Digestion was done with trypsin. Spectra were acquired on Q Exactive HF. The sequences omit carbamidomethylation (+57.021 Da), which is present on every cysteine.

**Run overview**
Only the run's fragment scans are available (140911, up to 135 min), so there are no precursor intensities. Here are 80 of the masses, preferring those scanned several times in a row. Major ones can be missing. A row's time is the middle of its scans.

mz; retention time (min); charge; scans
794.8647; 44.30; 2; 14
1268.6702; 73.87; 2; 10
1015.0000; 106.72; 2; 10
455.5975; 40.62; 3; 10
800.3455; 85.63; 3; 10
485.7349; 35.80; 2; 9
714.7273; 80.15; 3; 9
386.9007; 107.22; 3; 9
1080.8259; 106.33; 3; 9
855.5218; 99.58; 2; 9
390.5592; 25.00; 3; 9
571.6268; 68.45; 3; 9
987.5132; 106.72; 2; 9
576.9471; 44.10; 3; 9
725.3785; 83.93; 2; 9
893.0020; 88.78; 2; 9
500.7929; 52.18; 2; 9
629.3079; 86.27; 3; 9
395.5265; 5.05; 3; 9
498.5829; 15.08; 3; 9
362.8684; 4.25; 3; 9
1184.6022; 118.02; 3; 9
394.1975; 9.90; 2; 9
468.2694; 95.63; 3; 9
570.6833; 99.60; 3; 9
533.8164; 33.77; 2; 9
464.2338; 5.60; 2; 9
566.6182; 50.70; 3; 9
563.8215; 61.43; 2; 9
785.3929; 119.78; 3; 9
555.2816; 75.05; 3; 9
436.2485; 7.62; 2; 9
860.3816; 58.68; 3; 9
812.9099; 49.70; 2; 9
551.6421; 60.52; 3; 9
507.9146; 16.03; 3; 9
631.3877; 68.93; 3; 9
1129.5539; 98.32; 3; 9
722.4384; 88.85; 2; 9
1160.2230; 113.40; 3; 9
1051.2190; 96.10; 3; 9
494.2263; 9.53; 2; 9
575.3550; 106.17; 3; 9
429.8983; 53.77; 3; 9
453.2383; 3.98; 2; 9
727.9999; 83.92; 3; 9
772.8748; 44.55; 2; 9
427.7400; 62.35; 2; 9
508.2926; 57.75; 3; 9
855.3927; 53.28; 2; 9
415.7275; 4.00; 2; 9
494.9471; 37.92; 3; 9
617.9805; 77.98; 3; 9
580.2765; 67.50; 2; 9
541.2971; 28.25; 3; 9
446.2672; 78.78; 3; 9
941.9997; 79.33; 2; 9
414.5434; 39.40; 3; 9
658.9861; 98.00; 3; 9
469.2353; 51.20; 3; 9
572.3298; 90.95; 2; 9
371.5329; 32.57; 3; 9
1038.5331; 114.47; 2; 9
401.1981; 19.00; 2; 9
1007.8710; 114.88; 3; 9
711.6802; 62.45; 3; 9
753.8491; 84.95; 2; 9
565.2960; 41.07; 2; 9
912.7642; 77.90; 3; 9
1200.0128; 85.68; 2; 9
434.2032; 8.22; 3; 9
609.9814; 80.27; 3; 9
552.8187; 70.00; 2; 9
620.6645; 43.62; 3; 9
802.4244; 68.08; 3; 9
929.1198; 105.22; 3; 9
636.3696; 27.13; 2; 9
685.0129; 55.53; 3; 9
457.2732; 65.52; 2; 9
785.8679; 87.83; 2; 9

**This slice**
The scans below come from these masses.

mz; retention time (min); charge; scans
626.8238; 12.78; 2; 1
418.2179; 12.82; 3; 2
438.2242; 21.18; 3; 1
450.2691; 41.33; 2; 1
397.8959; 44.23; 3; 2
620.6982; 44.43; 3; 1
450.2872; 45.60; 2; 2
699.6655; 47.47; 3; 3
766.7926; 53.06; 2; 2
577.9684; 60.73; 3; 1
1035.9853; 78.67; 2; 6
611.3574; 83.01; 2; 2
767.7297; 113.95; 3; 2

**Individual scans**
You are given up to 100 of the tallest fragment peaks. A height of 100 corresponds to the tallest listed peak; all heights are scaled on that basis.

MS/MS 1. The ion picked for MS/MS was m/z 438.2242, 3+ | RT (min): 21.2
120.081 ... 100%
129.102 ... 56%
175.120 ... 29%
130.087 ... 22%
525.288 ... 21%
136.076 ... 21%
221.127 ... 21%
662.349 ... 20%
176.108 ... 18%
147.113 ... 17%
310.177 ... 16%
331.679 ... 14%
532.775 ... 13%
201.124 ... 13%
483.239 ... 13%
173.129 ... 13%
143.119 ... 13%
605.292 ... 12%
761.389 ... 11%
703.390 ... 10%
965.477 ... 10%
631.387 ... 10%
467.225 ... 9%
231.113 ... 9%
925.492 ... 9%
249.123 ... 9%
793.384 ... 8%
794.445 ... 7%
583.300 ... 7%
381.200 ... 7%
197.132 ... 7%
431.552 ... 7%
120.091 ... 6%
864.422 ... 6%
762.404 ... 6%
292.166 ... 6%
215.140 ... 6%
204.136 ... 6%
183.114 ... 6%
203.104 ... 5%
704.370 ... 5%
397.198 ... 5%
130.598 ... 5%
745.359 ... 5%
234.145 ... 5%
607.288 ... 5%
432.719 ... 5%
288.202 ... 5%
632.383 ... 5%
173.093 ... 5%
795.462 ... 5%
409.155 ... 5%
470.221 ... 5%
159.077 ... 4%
Matched peaks: 175.120 [y1 +R]; 525.288 [y5]; 662.349 [y6 +H]; 331.679 [y6²⁺]; 793.384 [y7 +M]; 397.198 [y7²⁺]; 864.422 [y8 +A]; 432.719 [y8²⁺]; 965.477 [y9 +T]; 483.239 [y9²⁺]; 532.775 [y10²⁺ +V]; 583.300 [y11²⁺ +T]; 249.123 [b2 +FT]; 231.113 [b2-H2O]; 221.127 [a2]; 173.093 [TA internal]; 173.129 [TV-CO internal]; 183.114 [TV-H2O internal]; 201.124 [TV internal]; 120.081 [immonium F]
Best match: FTVTAMHGVGHR (confidence 99%)

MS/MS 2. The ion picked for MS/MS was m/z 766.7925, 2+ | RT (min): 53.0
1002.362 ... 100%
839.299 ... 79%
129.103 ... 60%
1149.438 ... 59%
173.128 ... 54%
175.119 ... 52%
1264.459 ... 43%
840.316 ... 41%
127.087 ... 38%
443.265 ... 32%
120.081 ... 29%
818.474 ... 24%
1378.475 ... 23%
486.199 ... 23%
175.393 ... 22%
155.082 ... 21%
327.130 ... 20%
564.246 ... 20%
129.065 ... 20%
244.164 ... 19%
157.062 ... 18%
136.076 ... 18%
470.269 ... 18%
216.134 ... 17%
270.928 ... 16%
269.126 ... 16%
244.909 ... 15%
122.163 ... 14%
Matched peaks: 175.119 [y1 +R]; 564.246 [y4 +EME]; 839.299 [y6 +CD]; 1002.362 [y7 +Y]; 1149.438 [y8 +F]; 1264.459 [y9 +D]; 155.082 [b2 +GP]; 269.126 [b3 +N]; 127.087 [a2]; 327.130 [PND internal]; 120.081 [immonium F]; 136.076 [immonium Y]
Best match: GPNDFYCDEMER (confidence 99%)

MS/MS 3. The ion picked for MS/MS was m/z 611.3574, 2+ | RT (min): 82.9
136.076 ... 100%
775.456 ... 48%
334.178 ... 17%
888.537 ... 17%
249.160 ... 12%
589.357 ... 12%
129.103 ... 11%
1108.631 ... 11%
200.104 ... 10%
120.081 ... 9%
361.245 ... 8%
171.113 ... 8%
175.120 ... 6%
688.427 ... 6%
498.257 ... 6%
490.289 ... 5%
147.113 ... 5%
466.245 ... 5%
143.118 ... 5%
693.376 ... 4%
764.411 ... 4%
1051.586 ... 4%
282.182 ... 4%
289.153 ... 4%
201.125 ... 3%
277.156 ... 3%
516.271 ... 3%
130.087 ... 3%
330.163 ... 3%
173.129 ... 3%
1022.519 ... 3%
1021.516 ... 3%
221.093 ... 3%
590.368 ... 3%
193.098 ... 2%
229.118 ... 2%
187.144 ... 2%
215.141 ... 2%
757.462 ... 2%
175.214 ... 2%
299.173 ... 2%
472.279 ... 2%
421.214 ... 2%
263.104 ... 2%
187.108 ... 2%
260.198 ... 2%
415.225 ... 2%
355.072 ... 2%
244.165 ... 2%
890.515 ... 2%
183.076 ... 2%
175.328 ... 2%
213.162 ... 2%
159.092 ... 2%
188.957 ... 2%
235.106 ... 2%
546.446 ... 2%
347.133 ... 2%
Matched peaks: -
Best match: unassigned

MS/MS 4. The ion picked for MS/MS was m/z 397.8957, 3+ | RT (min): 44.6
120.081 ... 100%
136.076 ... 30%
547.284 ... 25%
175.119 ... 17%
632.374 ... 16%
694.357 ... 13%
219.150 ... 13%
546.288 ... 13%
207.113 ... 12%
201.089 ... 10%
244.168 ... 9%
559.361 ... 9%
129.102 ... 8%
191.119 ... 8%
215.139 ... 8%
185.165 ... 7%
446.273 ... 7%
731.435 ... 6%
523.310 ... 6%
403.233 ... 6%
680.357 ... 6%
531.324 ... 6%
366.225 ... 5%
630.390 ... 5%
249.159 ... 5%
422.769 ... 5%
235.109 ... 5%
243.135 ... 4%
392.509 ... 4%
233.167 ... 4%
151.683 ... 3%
Matched peaks: 175.119 [y1 +R]; 403.233 [y3 +ID]; 531.324 [y4 +K]; 632.374 [y5 +T]; 731.435 [y6 +V]; 366.225 [y6²⁺]; 422.769 [y7²⁺ +L]; 191.119 [a2]; 201.089 [AE internal]; 215.139 [EL-CO internal]; 243.135 [EL internal]; 120.081 [immonium F]
Best match: FAELVTKIDR (confidence 99%)

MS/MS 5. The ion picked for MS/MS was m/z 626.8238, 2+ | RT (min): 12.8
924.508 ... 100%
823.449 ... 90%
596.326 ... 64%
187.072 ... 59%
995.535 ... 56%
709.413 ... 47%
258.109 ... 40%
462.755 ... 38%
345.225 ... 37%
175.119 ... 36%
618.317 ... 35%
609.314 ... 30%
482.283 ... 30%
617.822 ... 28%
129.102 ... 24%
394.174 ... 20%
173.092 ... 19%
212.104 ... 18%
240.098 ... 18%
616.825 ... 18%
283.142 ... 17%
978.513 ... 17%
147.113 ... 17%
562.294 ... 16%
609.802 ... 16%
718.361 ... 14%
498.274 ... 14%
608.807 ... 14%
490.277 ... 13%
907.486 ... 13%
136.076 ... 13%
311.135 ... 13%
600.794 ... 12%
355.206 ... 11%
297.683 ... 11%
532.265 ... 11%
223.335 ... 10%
Matched peaks: 175.119 [y1 +R]; 345.225 [y3 +GL]; 482.283 [y4 +H]; 596.326 [y5 +N]; 709.413 [y6 +L]; 355.206 [y6²⁺]; 823.449 [y7 +N]; 924.508 [y8 +T]; 462.755 [y8²⁺]; 995.535 [y9 +A]; 498.274 [y9²⁺]; 562.294 [y11²⁺ +GA]; 187.072 [b2 +EG]; 258.109 [b3 +A]; 907.486 [y8-NH3]; 978.513 [y9-NH3]; 240.098 [b3-H2O]; 311.135 [b4-H2O]; 617.822 [parent-H2O²⁺]; 618.317 [parent-NH3²⁺]; 173.092 [AT internal]
Best match: EGAATNLNHGLR (confidence 99%)

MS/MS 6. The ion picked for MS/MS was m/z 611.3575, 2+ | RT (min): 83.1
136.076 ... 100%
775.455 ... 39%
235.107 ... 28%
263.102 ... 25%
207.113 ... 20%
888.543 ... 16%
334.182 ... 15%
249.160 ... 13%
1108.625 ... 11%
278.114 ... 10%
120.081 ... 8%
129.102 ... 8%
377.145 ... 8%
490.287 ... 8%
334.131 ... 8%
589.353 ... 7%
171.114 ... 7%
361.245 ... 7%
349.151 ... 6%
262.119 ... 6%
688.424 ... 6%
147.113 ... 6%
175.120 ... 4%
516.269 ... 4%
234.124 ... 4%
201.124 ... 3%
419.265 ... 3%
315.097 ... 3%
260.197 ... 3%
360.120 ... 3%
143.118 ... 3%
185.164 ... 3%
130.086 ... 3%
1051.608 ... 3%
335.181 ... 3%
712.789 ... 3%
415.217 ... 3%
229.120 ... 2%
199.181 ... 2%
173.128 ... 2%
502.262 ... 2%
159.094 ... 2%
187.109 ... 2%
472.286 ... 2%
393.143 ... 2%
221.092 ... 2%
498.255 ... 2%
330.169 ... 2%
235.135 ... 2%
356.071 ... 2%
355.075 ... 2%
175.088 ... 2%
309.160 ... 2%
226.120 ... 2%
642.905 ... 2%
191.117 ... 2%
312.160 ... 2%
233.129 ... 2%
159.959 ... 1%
Matched peaks: -
Best match: none found

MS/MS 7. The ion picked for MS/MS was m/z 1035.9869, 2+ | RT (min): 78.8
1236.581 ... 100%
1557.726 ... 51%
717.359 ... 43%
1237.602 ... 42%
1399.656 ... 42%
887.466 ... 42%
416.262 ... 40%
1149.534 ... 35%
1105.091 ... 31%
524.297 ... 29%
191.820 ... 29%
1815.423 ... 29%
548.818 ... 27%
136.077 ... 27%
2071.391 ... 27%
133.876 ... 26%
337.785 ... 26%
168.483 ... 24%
Matched peaks: -
Best match: no peptide assigned

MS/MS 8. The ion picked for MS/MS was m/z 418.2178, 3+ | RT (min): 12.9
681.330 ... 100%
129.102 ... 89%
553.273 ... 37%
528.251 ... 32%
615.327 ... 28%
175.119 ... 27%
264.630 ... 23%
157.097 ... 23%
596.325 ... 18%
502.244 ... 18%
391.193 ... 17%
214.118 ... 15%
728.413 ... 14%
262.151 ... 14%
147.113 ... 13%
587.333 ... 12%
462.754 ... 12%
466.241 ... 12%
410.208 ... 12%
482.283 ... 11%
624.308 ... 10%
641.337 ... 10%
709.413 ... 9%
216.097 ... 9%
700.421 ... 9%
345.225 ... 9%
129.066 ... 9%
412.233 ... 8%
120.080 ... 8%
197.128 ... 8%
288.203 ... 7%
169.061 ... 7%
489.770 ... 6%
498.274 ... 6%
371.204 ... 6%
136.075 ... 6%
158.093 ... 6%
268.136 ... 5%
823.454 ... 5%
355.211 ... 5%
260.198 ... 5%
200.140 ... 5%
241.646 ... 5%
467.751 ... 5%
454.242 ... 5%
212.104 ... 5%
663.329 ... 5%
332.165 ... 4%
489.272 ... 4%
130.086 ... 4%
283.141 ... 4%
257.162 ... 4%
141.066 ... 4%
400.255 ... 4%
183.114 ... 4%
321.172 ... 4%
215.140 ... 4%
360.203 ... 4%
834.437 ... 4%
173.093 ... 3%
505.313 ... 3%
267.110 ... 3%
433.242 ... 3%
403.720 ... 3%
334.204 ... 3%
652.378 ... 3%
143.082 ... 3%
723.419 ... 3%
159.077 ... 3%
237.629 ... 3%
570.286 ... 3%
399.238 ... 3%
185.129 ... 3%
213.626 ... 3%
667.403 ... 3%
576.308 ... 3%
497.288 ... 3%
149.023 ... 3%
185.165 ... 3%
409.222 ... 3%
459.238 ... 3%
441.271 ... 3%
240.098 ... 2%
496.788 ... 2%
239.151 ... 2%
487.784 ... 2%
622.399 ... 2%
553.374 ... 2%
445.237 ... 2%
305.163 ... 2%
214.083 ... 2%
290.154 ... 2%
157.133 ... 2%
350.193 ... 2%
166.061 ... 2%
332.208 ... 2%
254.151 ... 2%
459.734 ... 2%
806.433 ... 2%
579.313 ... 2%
Same neutral mass as scan 5, at another charge and at about the same time. The peaks in common include that scan's y3, y4, y5, y6, y6²⁺, y7, y8²⁺ and y9²⁺.
Matched peaks: 175.119 [y1 +R]; 288.203 [y2 +L]; 345.225 [y3 +G]; 482.283 [y4 +H]; 241.646 [y4²⁺]; 596.325 [y5 +N]; 709.413 [y6 +L]; 355.211 [y6²⁺]; 823.454 [y7 +N]; 412.233 [y7²⁺]; 462.754 [y8²⁺ +T]; 498.274 [y9²⁺ +A]; 158.093 [y1-NH3]; 290.154 [y5-NH3²⁺]; 806.433 [y7-NH3]; 403.720 [y7-NH3²⁺]; 454.242 [y8-NH3²⁺]; 489.272 [y9-H2O²⁺]; 169.061 [b2-H2O]; 240.098 [b3-H2O]; 159.077 [a2]
Best match: EGAATNLNHGLR (confidence 99%)

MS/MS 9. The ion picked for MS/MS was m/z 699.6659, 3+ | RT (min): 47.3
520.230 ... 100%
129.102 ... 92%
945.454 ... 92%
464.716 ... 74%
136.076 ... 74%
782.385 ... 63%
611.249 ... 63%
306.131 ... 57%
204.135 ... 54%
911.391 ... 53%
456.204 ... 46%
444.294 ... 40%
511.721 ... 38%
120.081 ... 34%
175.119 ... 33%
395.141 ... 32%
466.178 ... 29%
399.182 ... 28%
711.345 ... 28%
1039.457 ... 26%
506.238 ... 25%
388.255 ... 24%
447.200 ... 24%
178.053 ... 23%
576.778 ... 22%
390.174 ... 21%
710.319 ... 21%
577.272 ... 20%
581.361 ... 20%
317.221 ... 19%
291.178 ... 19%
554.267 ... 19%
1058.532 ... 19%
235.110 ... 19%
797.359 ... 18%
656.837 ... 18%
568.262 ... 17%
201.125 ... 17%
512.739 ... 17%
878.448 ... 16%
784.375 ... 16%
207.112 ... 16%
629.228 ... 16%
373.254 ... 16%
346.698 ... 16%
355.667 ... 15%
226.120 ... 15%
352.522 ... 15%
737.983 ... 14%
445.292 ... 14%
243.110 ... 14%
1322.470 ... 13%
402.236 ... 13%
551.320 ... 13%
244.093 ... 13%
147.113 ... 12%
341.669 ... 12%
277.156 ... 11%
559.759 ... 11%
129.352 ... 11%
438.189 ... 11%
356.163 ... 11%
Matched peaks: 147.113 [y1 +K]; 204.135 [y2 +G]; 317.221 [y3 +I]; 388.255 [y4 +A]; 551.320 [y5 +Y]; 711.345 [y6 +C]; 782.385 [y7 +A]; 945.454 [y8 +Y]; 1058.532 [y9 +L]; 611.249 [b5]; 306.131 [b5²⁺]; 710.319 [b6 +V]; 355.667 [b6²⁺]; 797.359 [b7 +S]; 399.182 [b7²⁺]; 911.391 [b8 +N]; 456.204 [b8²⁺]; 1039.457 [b9 +Q]; 520.230 [b9²⁺]; 576.778 [b10²⁺ +L]; 129.102 [y1-H2O]; 464.716 [y8-NH3²⁺]; 390.174 [b7-H2O²⁺]; 447.200 [b8-H2O²⁺]; 511.721 [b9-NH3²⁺]; 568.262 [b10-NH3²⁺]; 207.112 [YA-CO internal]; 235.110 [YA internal]; 243.110 [NQ internal]; 277.156 [LY internal]; 395.141 [YAC internal]; 466.178 [ACYA internal]; 136.076 [immonium Y]
Best match: RDHSDVSNQLYACYAIGK (confidence 99%)

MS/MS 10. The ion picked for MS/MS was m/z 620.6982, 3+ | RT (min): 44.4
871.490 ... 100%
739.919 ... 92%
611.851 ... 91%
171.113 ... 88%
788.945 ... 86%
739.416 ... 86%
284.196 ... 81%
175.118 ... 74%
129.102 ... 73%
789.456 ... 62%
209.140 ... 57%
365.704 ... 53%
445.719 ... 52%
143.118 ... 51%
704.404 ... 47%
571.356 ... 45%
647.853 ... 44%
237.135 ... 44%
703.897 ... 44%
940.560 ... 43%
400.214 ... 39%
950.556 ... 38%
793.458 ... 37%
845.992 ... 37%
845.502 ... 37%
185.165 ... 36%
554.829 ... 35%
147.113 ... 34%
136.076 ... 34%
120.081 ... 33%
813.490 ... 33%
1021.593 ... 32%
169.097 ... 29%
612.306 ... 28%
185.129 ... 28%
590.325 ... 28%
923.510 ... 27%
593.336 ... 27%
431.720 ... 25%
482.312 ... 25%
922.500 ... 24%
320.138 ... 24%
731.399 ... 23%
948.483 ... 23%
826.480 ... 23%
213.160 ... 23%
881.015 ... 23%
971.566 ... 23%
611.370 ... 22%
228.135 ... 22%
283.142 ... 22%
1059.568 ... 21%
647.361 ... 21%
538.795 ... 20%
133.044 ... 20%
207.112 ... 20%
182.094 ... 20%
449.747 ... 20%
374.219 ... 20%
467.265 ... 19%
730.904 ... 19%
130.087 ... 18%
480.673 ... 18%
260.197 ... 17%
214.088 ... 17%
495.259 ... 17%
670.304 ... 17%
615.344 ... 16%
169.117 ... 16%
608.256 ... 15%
Matched peaks: 175.118 [y1 +R]; 571.356 [y5]; 813.490 [y7 +NK]; 950.556 [y8 +H]; 1021.593 [y9 +A]; 590.325 [y11²⁺ +SA]; 647.361 [y12²⁺ +N]; 703.897 [y13²⁺ +L]; 739.416 [y14²⁺ +A]; 788.945 [y15²⁺ +V]; 845.502 [y16²⁺ +L]; 881.015 [y17²⁺ +A]; 171.113 [b2 +VA]; 284.196 [b3 +L]; 467.265 [y8-NH3²⁺]; 730.904 [y14-NH3²⁺]; 143.118 [a2]; 704.404 [y13²⁺ iso1]; 739.919 [y14²⁺ iso1]
Best match: VALVALNSAAHNKPSLVR (confidence 99%)

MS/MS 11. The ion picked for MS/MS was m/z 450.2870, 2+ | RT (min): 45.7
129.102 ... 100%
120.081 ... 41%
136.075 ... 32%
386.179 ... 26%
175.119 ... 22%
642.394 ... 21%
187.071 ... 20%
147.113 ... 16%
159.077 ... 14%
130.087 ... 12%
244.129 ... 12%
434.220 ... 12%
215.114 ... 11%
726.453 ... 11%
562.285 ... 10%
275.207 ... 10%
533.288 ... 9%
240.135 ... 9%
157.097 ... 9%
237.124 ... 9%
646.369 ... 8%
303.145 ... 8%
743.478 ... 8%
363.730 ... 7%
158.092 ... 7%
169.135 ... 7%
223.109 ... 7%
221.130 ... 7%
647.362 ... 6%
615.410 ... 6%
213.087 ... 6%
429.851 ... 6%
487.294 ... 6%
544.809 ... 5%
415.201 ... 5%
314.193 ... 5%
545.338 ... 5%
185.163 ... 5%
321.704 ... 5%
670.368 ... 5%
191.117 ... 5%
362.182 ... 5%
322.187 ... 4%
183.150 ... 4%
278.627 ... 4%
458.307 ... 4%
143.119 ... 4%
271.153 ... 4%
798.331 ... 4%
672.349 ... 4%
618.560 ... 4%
Matched peaks: -
Best match: not identified

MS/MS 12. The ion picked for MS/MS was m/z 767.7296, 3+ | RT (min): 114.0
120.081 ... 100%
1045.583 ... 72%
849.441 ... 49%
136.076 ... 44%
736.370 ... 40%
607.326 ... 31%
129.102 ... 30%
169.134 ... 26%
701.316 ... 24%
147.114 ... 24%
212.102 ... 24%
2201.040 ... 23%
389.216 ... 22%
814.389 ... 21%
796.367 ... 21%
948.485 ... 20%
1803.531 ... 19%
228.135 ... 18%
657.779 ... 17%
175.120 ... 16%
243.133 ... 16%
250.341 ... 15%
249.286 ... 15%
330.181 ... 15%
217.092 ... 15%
Matched peaks: 147.114 [y1 +K]; 389.216 [y4 +GNA]; 607.326 [y6 +AF]; 736.370 [y7 +E]; 849.441 [y8 +L]; 1045.583 [y10 +PV]; 701.316 [b6]; 814.389 [b7 +I]; 129.102 [y1-H2O]; 228.135 [VQ internal]; 120.081 [immonium F]
Best match: QSLEDQIVQTNPVLEAFGNAK (confidence 90%)

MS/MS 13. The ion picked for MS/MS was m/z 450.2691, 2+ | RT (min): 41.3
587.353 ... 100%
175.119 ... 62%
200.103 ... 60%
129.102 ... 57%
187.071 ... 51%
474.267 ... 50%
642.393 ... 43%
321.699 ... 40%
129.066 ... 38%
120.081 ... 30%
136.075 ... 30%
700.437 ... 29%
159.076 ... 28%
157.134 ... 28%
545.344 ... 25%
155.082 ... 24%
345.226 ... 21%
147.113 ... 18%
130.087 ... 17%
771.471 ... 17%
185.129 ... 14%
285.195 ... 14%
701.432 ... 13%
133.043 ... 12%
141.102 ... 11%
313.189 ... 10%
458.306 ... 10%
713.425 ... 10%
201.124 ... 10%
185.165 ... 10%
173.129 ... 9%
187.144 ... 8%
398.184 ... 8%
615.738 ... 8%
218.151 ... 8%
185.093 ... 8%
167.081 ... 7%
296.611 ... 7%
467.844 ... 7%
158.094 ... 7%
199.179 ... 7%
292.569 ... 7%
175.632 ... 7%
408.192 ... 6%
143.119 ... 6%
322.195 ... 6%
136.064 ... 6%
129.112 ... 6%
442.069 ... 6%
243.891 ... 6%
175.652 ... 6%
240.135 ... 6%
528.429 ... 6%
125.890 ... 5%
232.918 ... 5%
Matched peaks: 175.119 [y1 +R]; 345.226 [y3 +VA]; 474.267 [y4 +E]; 587.353 [y5 +L]; 700.437 [y6 +I]; 771.471 [y7 +A]; 129.066 [b2 +GA]; 200.103 [b3 +A]; 313.189 [b4 +I]; 158.094 [y1-NH3]; 285.195 [a4]; 129.112 [immonium R]
Best match: GAAILEVAR (confidence 95%)

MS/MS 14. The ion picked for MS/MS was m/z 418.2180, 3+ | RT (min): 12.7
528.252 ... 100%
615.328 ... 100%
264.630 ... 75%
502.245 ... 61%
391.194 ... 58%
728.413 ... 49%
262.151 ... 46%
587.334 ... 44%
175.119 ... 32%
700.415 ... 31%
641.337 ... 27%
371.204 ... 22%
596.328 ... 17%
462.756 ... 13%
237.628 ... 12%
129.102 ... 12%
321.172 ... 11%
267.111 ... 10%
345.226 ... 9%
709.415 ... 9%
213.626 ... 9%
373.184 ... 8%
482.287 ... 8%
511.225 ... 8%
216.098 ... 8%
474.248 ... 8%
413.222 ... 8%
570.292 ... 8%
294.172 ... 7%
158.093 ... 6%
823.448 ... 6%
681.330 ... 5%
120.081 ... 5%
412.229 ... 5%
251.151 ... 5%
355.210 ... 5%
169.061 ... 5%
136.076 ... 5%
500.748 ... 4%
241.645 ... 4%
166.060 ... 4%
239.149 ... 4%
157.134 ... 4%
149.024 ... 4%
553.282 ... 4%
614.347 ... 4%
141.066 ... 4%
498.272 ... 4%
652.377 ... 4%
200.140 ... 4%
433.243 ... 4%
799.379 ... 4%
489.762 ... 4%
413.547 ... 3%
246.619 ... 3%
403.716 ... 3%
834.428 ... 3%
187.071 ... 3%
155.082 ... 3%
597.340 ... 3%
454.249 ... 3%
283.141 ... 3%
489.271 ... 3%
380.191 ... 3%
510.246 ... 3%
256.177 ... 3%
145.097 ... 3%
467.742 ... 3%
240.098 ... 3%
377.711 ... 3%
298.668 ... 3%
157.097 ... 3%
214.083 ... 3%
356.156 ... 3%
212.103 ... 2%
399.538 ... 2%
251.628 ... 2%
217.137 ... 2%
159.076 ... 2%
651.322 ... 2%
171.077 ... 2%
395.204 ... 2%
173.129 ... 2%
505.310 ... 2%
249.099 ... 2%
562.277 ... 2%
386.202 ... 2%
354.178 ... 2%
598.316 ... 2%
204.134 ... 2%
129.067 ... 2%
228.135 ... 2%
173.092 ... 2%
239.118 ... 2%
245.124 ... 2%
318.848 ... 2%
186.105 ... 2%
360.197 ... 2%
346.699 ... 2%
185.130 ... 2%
Same precursor as scan 8 and at about the same time. Shared peaks include that scan's y4²⁺, y5, y6, y6²⁺, y7, y7²⁺, y8²⁺ and y9²⁺.
Matched peaks: 175.119 [y1 +R]; 345.226 [y3 +GL]; 482.287 [y4 +H]; 241.645 [y4²⁺]; 596.328 [y5 +N]; 298.668 [y5²⁺]; 709.415 [y6 +L]; 355.210 [y6²⁺]; 823.448 [y7 +N]; 412.229 [y7²⁺]; 462.756 [y8²⁺ +T]; 498.272 [y9²⁺ +A]; 187.071 [b2 +EG]; 158.093 [y1-NH3]; 346.699 [y6-NH3²⁺]; 403.716 [y7-NH3²⁺]; 454.249 [y8-NH3²⁺]; 489.271 [y9-H2O²⁺]; 489.762 [y9-NH3²⁺]; 169.061 [b2-H2O]; 240.098 [b3-H2O]; 159.076 [a2]
Best match: EGAATNLNHGLR (confidence 90%)

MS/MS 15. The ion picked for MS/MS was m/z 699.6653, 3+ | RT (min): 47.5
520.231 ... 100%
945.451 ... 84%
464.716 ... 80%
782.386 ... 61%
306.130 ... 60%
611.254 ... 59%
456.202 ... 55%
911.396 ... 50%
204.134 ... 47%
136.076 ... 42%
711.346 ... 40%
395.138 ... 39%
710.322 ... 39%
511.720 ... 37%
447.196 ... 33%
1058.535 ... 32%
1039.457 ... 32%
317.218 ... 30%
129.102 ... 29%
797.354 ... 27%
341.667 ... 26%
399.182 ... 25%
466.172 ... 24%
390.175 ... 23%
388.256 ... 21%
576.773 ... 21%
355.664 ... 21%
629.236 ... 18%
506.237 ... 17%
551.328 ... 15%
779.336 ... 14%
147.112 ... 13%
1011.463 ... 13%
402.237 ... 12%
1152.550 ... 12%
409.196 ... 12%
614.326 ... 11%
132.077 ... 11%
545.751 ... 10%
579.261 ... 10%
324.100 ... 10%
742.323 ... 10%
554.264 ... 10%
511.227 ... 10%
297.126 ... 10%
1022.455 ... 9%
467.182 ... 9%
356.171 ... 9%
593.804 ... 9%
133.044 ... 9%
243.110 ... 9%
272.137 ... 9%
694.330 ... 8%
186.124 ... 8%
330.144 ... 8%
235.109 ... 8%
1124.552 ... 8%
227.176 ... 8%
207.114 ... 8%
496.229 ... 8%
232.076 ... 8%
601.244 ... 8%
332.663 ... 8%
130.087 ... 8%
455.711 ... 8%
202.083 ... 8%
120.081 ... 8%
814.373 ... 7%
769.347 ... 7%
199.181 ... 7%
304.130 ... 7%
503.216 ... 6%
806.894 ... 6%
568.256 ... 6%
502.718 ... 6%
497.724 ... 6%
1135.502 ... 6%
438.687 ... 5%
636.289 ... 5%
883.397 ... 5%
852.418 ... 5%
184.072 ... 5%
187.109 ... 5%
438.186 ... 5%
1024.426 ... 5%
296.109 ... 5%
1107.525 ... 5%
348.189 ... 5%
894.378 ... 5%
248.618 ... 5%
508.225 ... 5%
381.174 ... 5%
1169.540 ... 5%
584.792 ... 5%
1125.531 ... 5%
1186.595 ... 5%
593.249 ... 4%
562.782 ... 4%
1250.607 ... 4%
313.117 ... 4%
The same precursor as scan 9 and at about the same time. The peaks in common include that scan's y1, y2, y3, y4, y6, y7, y8 and y9.
Matched peaks: 147.112 [y1 +K]; 204.134 [y2 +G]; 317.218 [y3 +I]; 388.256 [y4 +A]; 711.346 [y6 +CY]; 782.386 [y7 +A]; 945.451 [y8 +Y]; 1058.535 [y9 +L]; 1186.595 [y10 +Q]; 593.804 [y10²⁺]; 272.137 [b2 +RD]; 409.196 [b3 +H]; 496.229 [b4 +S]; 248.618 [b4²⁺]; 611.254 [b5 +D]; 306.130 [b5²⁺]; 710.322 [b6 +V]; 355.664 [b6²⁺]; 797.354 [b7 +S]; 399.182 [b7²⁺]; 911.396 [b8 +N]; 456.202 [b8²⁺]; 1039.457 [b9 +Q]; 520.231 [b9²⁺]; 1152.550 [b10 +L]; 576.773 [b10²⁺]; 129.102 [y1-H2O]; 130.087 [y1-NH3]; 186.124 [y2-H2O]; 187.109 [y2-NH3]; 464.716 [y8-NH3²⁺]; 593.249 [b5-H2O]; 297.126 [b5-H2O²⁺]; 779.336 [b7-H2O]; 390.175 [b7-H2O²⁺]; 894.378 [b8-NH3]; 447.196 [b8-H2O²⁺]; 511.227 [b9-H2O²⁺]; 511.720 [b9-NH3²⁺]; 568.256 [b10-NH3²⁺]; 883.397 [a8]; 1011.463 [a9]; 1124.552 [a10]; 184.072 [SN-H2O internal]; 202.083 [SN internal]; 207.114 [YA-CO internal]; 232.076 [AC internal]; 235.109 [YA internal]; 243.110 [NQ internal]; 296.109 [CY-CO internal]; 324.100 [CY internal]; 330.144 [SNQ internal]; 348.189 [LYA internal]; 395.138 [YAC internal]; 466.172 [ACYA internal]; 508.225 [LYAC internal]; 133.044 [immonium C(cam)]; 136.076 [immonium Y]
Best match: RDHSDVSNQLYACYAIGK (confidence 99%)

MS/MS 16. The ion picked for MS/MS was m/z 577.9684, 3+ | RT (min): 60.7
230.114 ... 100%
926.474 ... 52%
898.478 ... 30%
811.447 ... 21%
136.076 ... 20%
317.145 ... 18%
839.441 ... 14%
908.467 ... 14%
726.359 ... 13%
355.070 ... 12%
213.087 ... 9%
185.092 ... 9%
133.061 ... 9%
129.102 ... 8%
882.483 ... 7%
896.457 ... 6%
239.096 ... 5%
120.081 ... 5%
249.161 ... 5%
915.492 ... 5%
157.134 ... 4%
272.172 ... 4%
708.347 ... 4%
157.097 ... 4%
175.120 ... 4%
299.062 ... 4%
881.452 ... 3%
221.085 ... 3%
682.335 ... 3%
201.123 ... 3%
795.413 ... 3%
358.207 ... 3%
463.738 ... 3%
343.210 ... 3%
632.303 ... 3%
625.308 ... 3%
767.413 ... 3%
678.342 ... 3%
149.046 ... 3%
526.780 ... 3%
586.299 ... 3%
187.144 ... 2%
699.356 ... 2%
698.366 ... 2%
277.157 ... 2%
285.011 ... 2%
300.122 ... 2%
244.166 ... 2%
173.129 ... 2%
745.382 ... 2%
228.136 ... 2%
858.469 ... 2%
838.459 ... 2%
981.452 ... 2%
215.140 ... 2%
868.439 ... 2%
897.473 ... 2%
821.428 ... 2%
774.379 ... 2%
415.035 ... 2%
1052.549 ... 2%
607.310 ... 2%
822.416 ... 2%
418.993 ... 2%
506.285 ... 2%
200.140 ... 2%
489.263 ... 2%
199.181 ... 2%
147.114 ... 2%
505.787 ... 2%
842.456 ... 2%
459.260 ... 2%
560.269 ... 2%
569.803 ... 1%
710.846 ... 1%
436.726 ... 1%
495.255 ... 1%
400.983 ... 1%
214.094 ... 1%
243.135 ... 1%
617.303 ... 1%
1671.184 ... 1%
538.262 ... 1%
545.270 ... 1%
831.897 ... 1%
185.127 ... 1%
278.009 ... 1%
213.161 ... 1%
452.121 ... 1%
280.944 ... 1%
Matched peaks: 175.120 [y1 +R]; 272.172 [y2 +P]; 343.210 [y3 +A]; 545.270 [y5 +SD]; 632.303 [y6 +S]; 745.382 [y7 +L]; 858.469 [y8 +L]; 915.492 [y9 +G]; 1052.549 [y10 +H]; 526.780 [y10²⁺]; 678.342 [y13²⁺ +MAT]; 277.157 [b2 +IY]; 897.473 [y9-H2O]; 249.161 [a2]; 136.076 [immonium Y]; 898.478 [y9-H2O iso1]
Best match: IYVMATHGLLSSDAPR selected as M+1 (confidence 99%)

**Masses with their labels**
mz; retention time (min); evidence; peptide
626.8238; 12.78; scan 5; EGAATNLNHGLR
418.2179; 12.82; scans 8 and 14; EGAATNLNHGLR
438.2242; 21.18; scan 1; FTVTAMHGVGHR
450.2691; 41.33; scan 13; GAAILEVAR
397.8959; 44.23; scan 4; FAELVTKIDR
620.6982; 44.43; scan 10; VALVALNSAAHNKPSLVR
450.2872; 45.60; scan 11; unlabelled
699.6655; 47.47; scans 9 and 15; RDHSDVSNQLYACYAIGK
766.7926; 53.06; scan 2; GPNDFYCDEMER
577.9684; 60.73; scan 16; IYVMATHGLLSSDAPR selected as M+1
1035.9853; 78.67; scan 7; unlabelled
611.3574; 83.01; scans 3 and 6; unlabelled
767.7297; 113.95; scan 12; QSLEDQIVQTNPVLEAFGNAK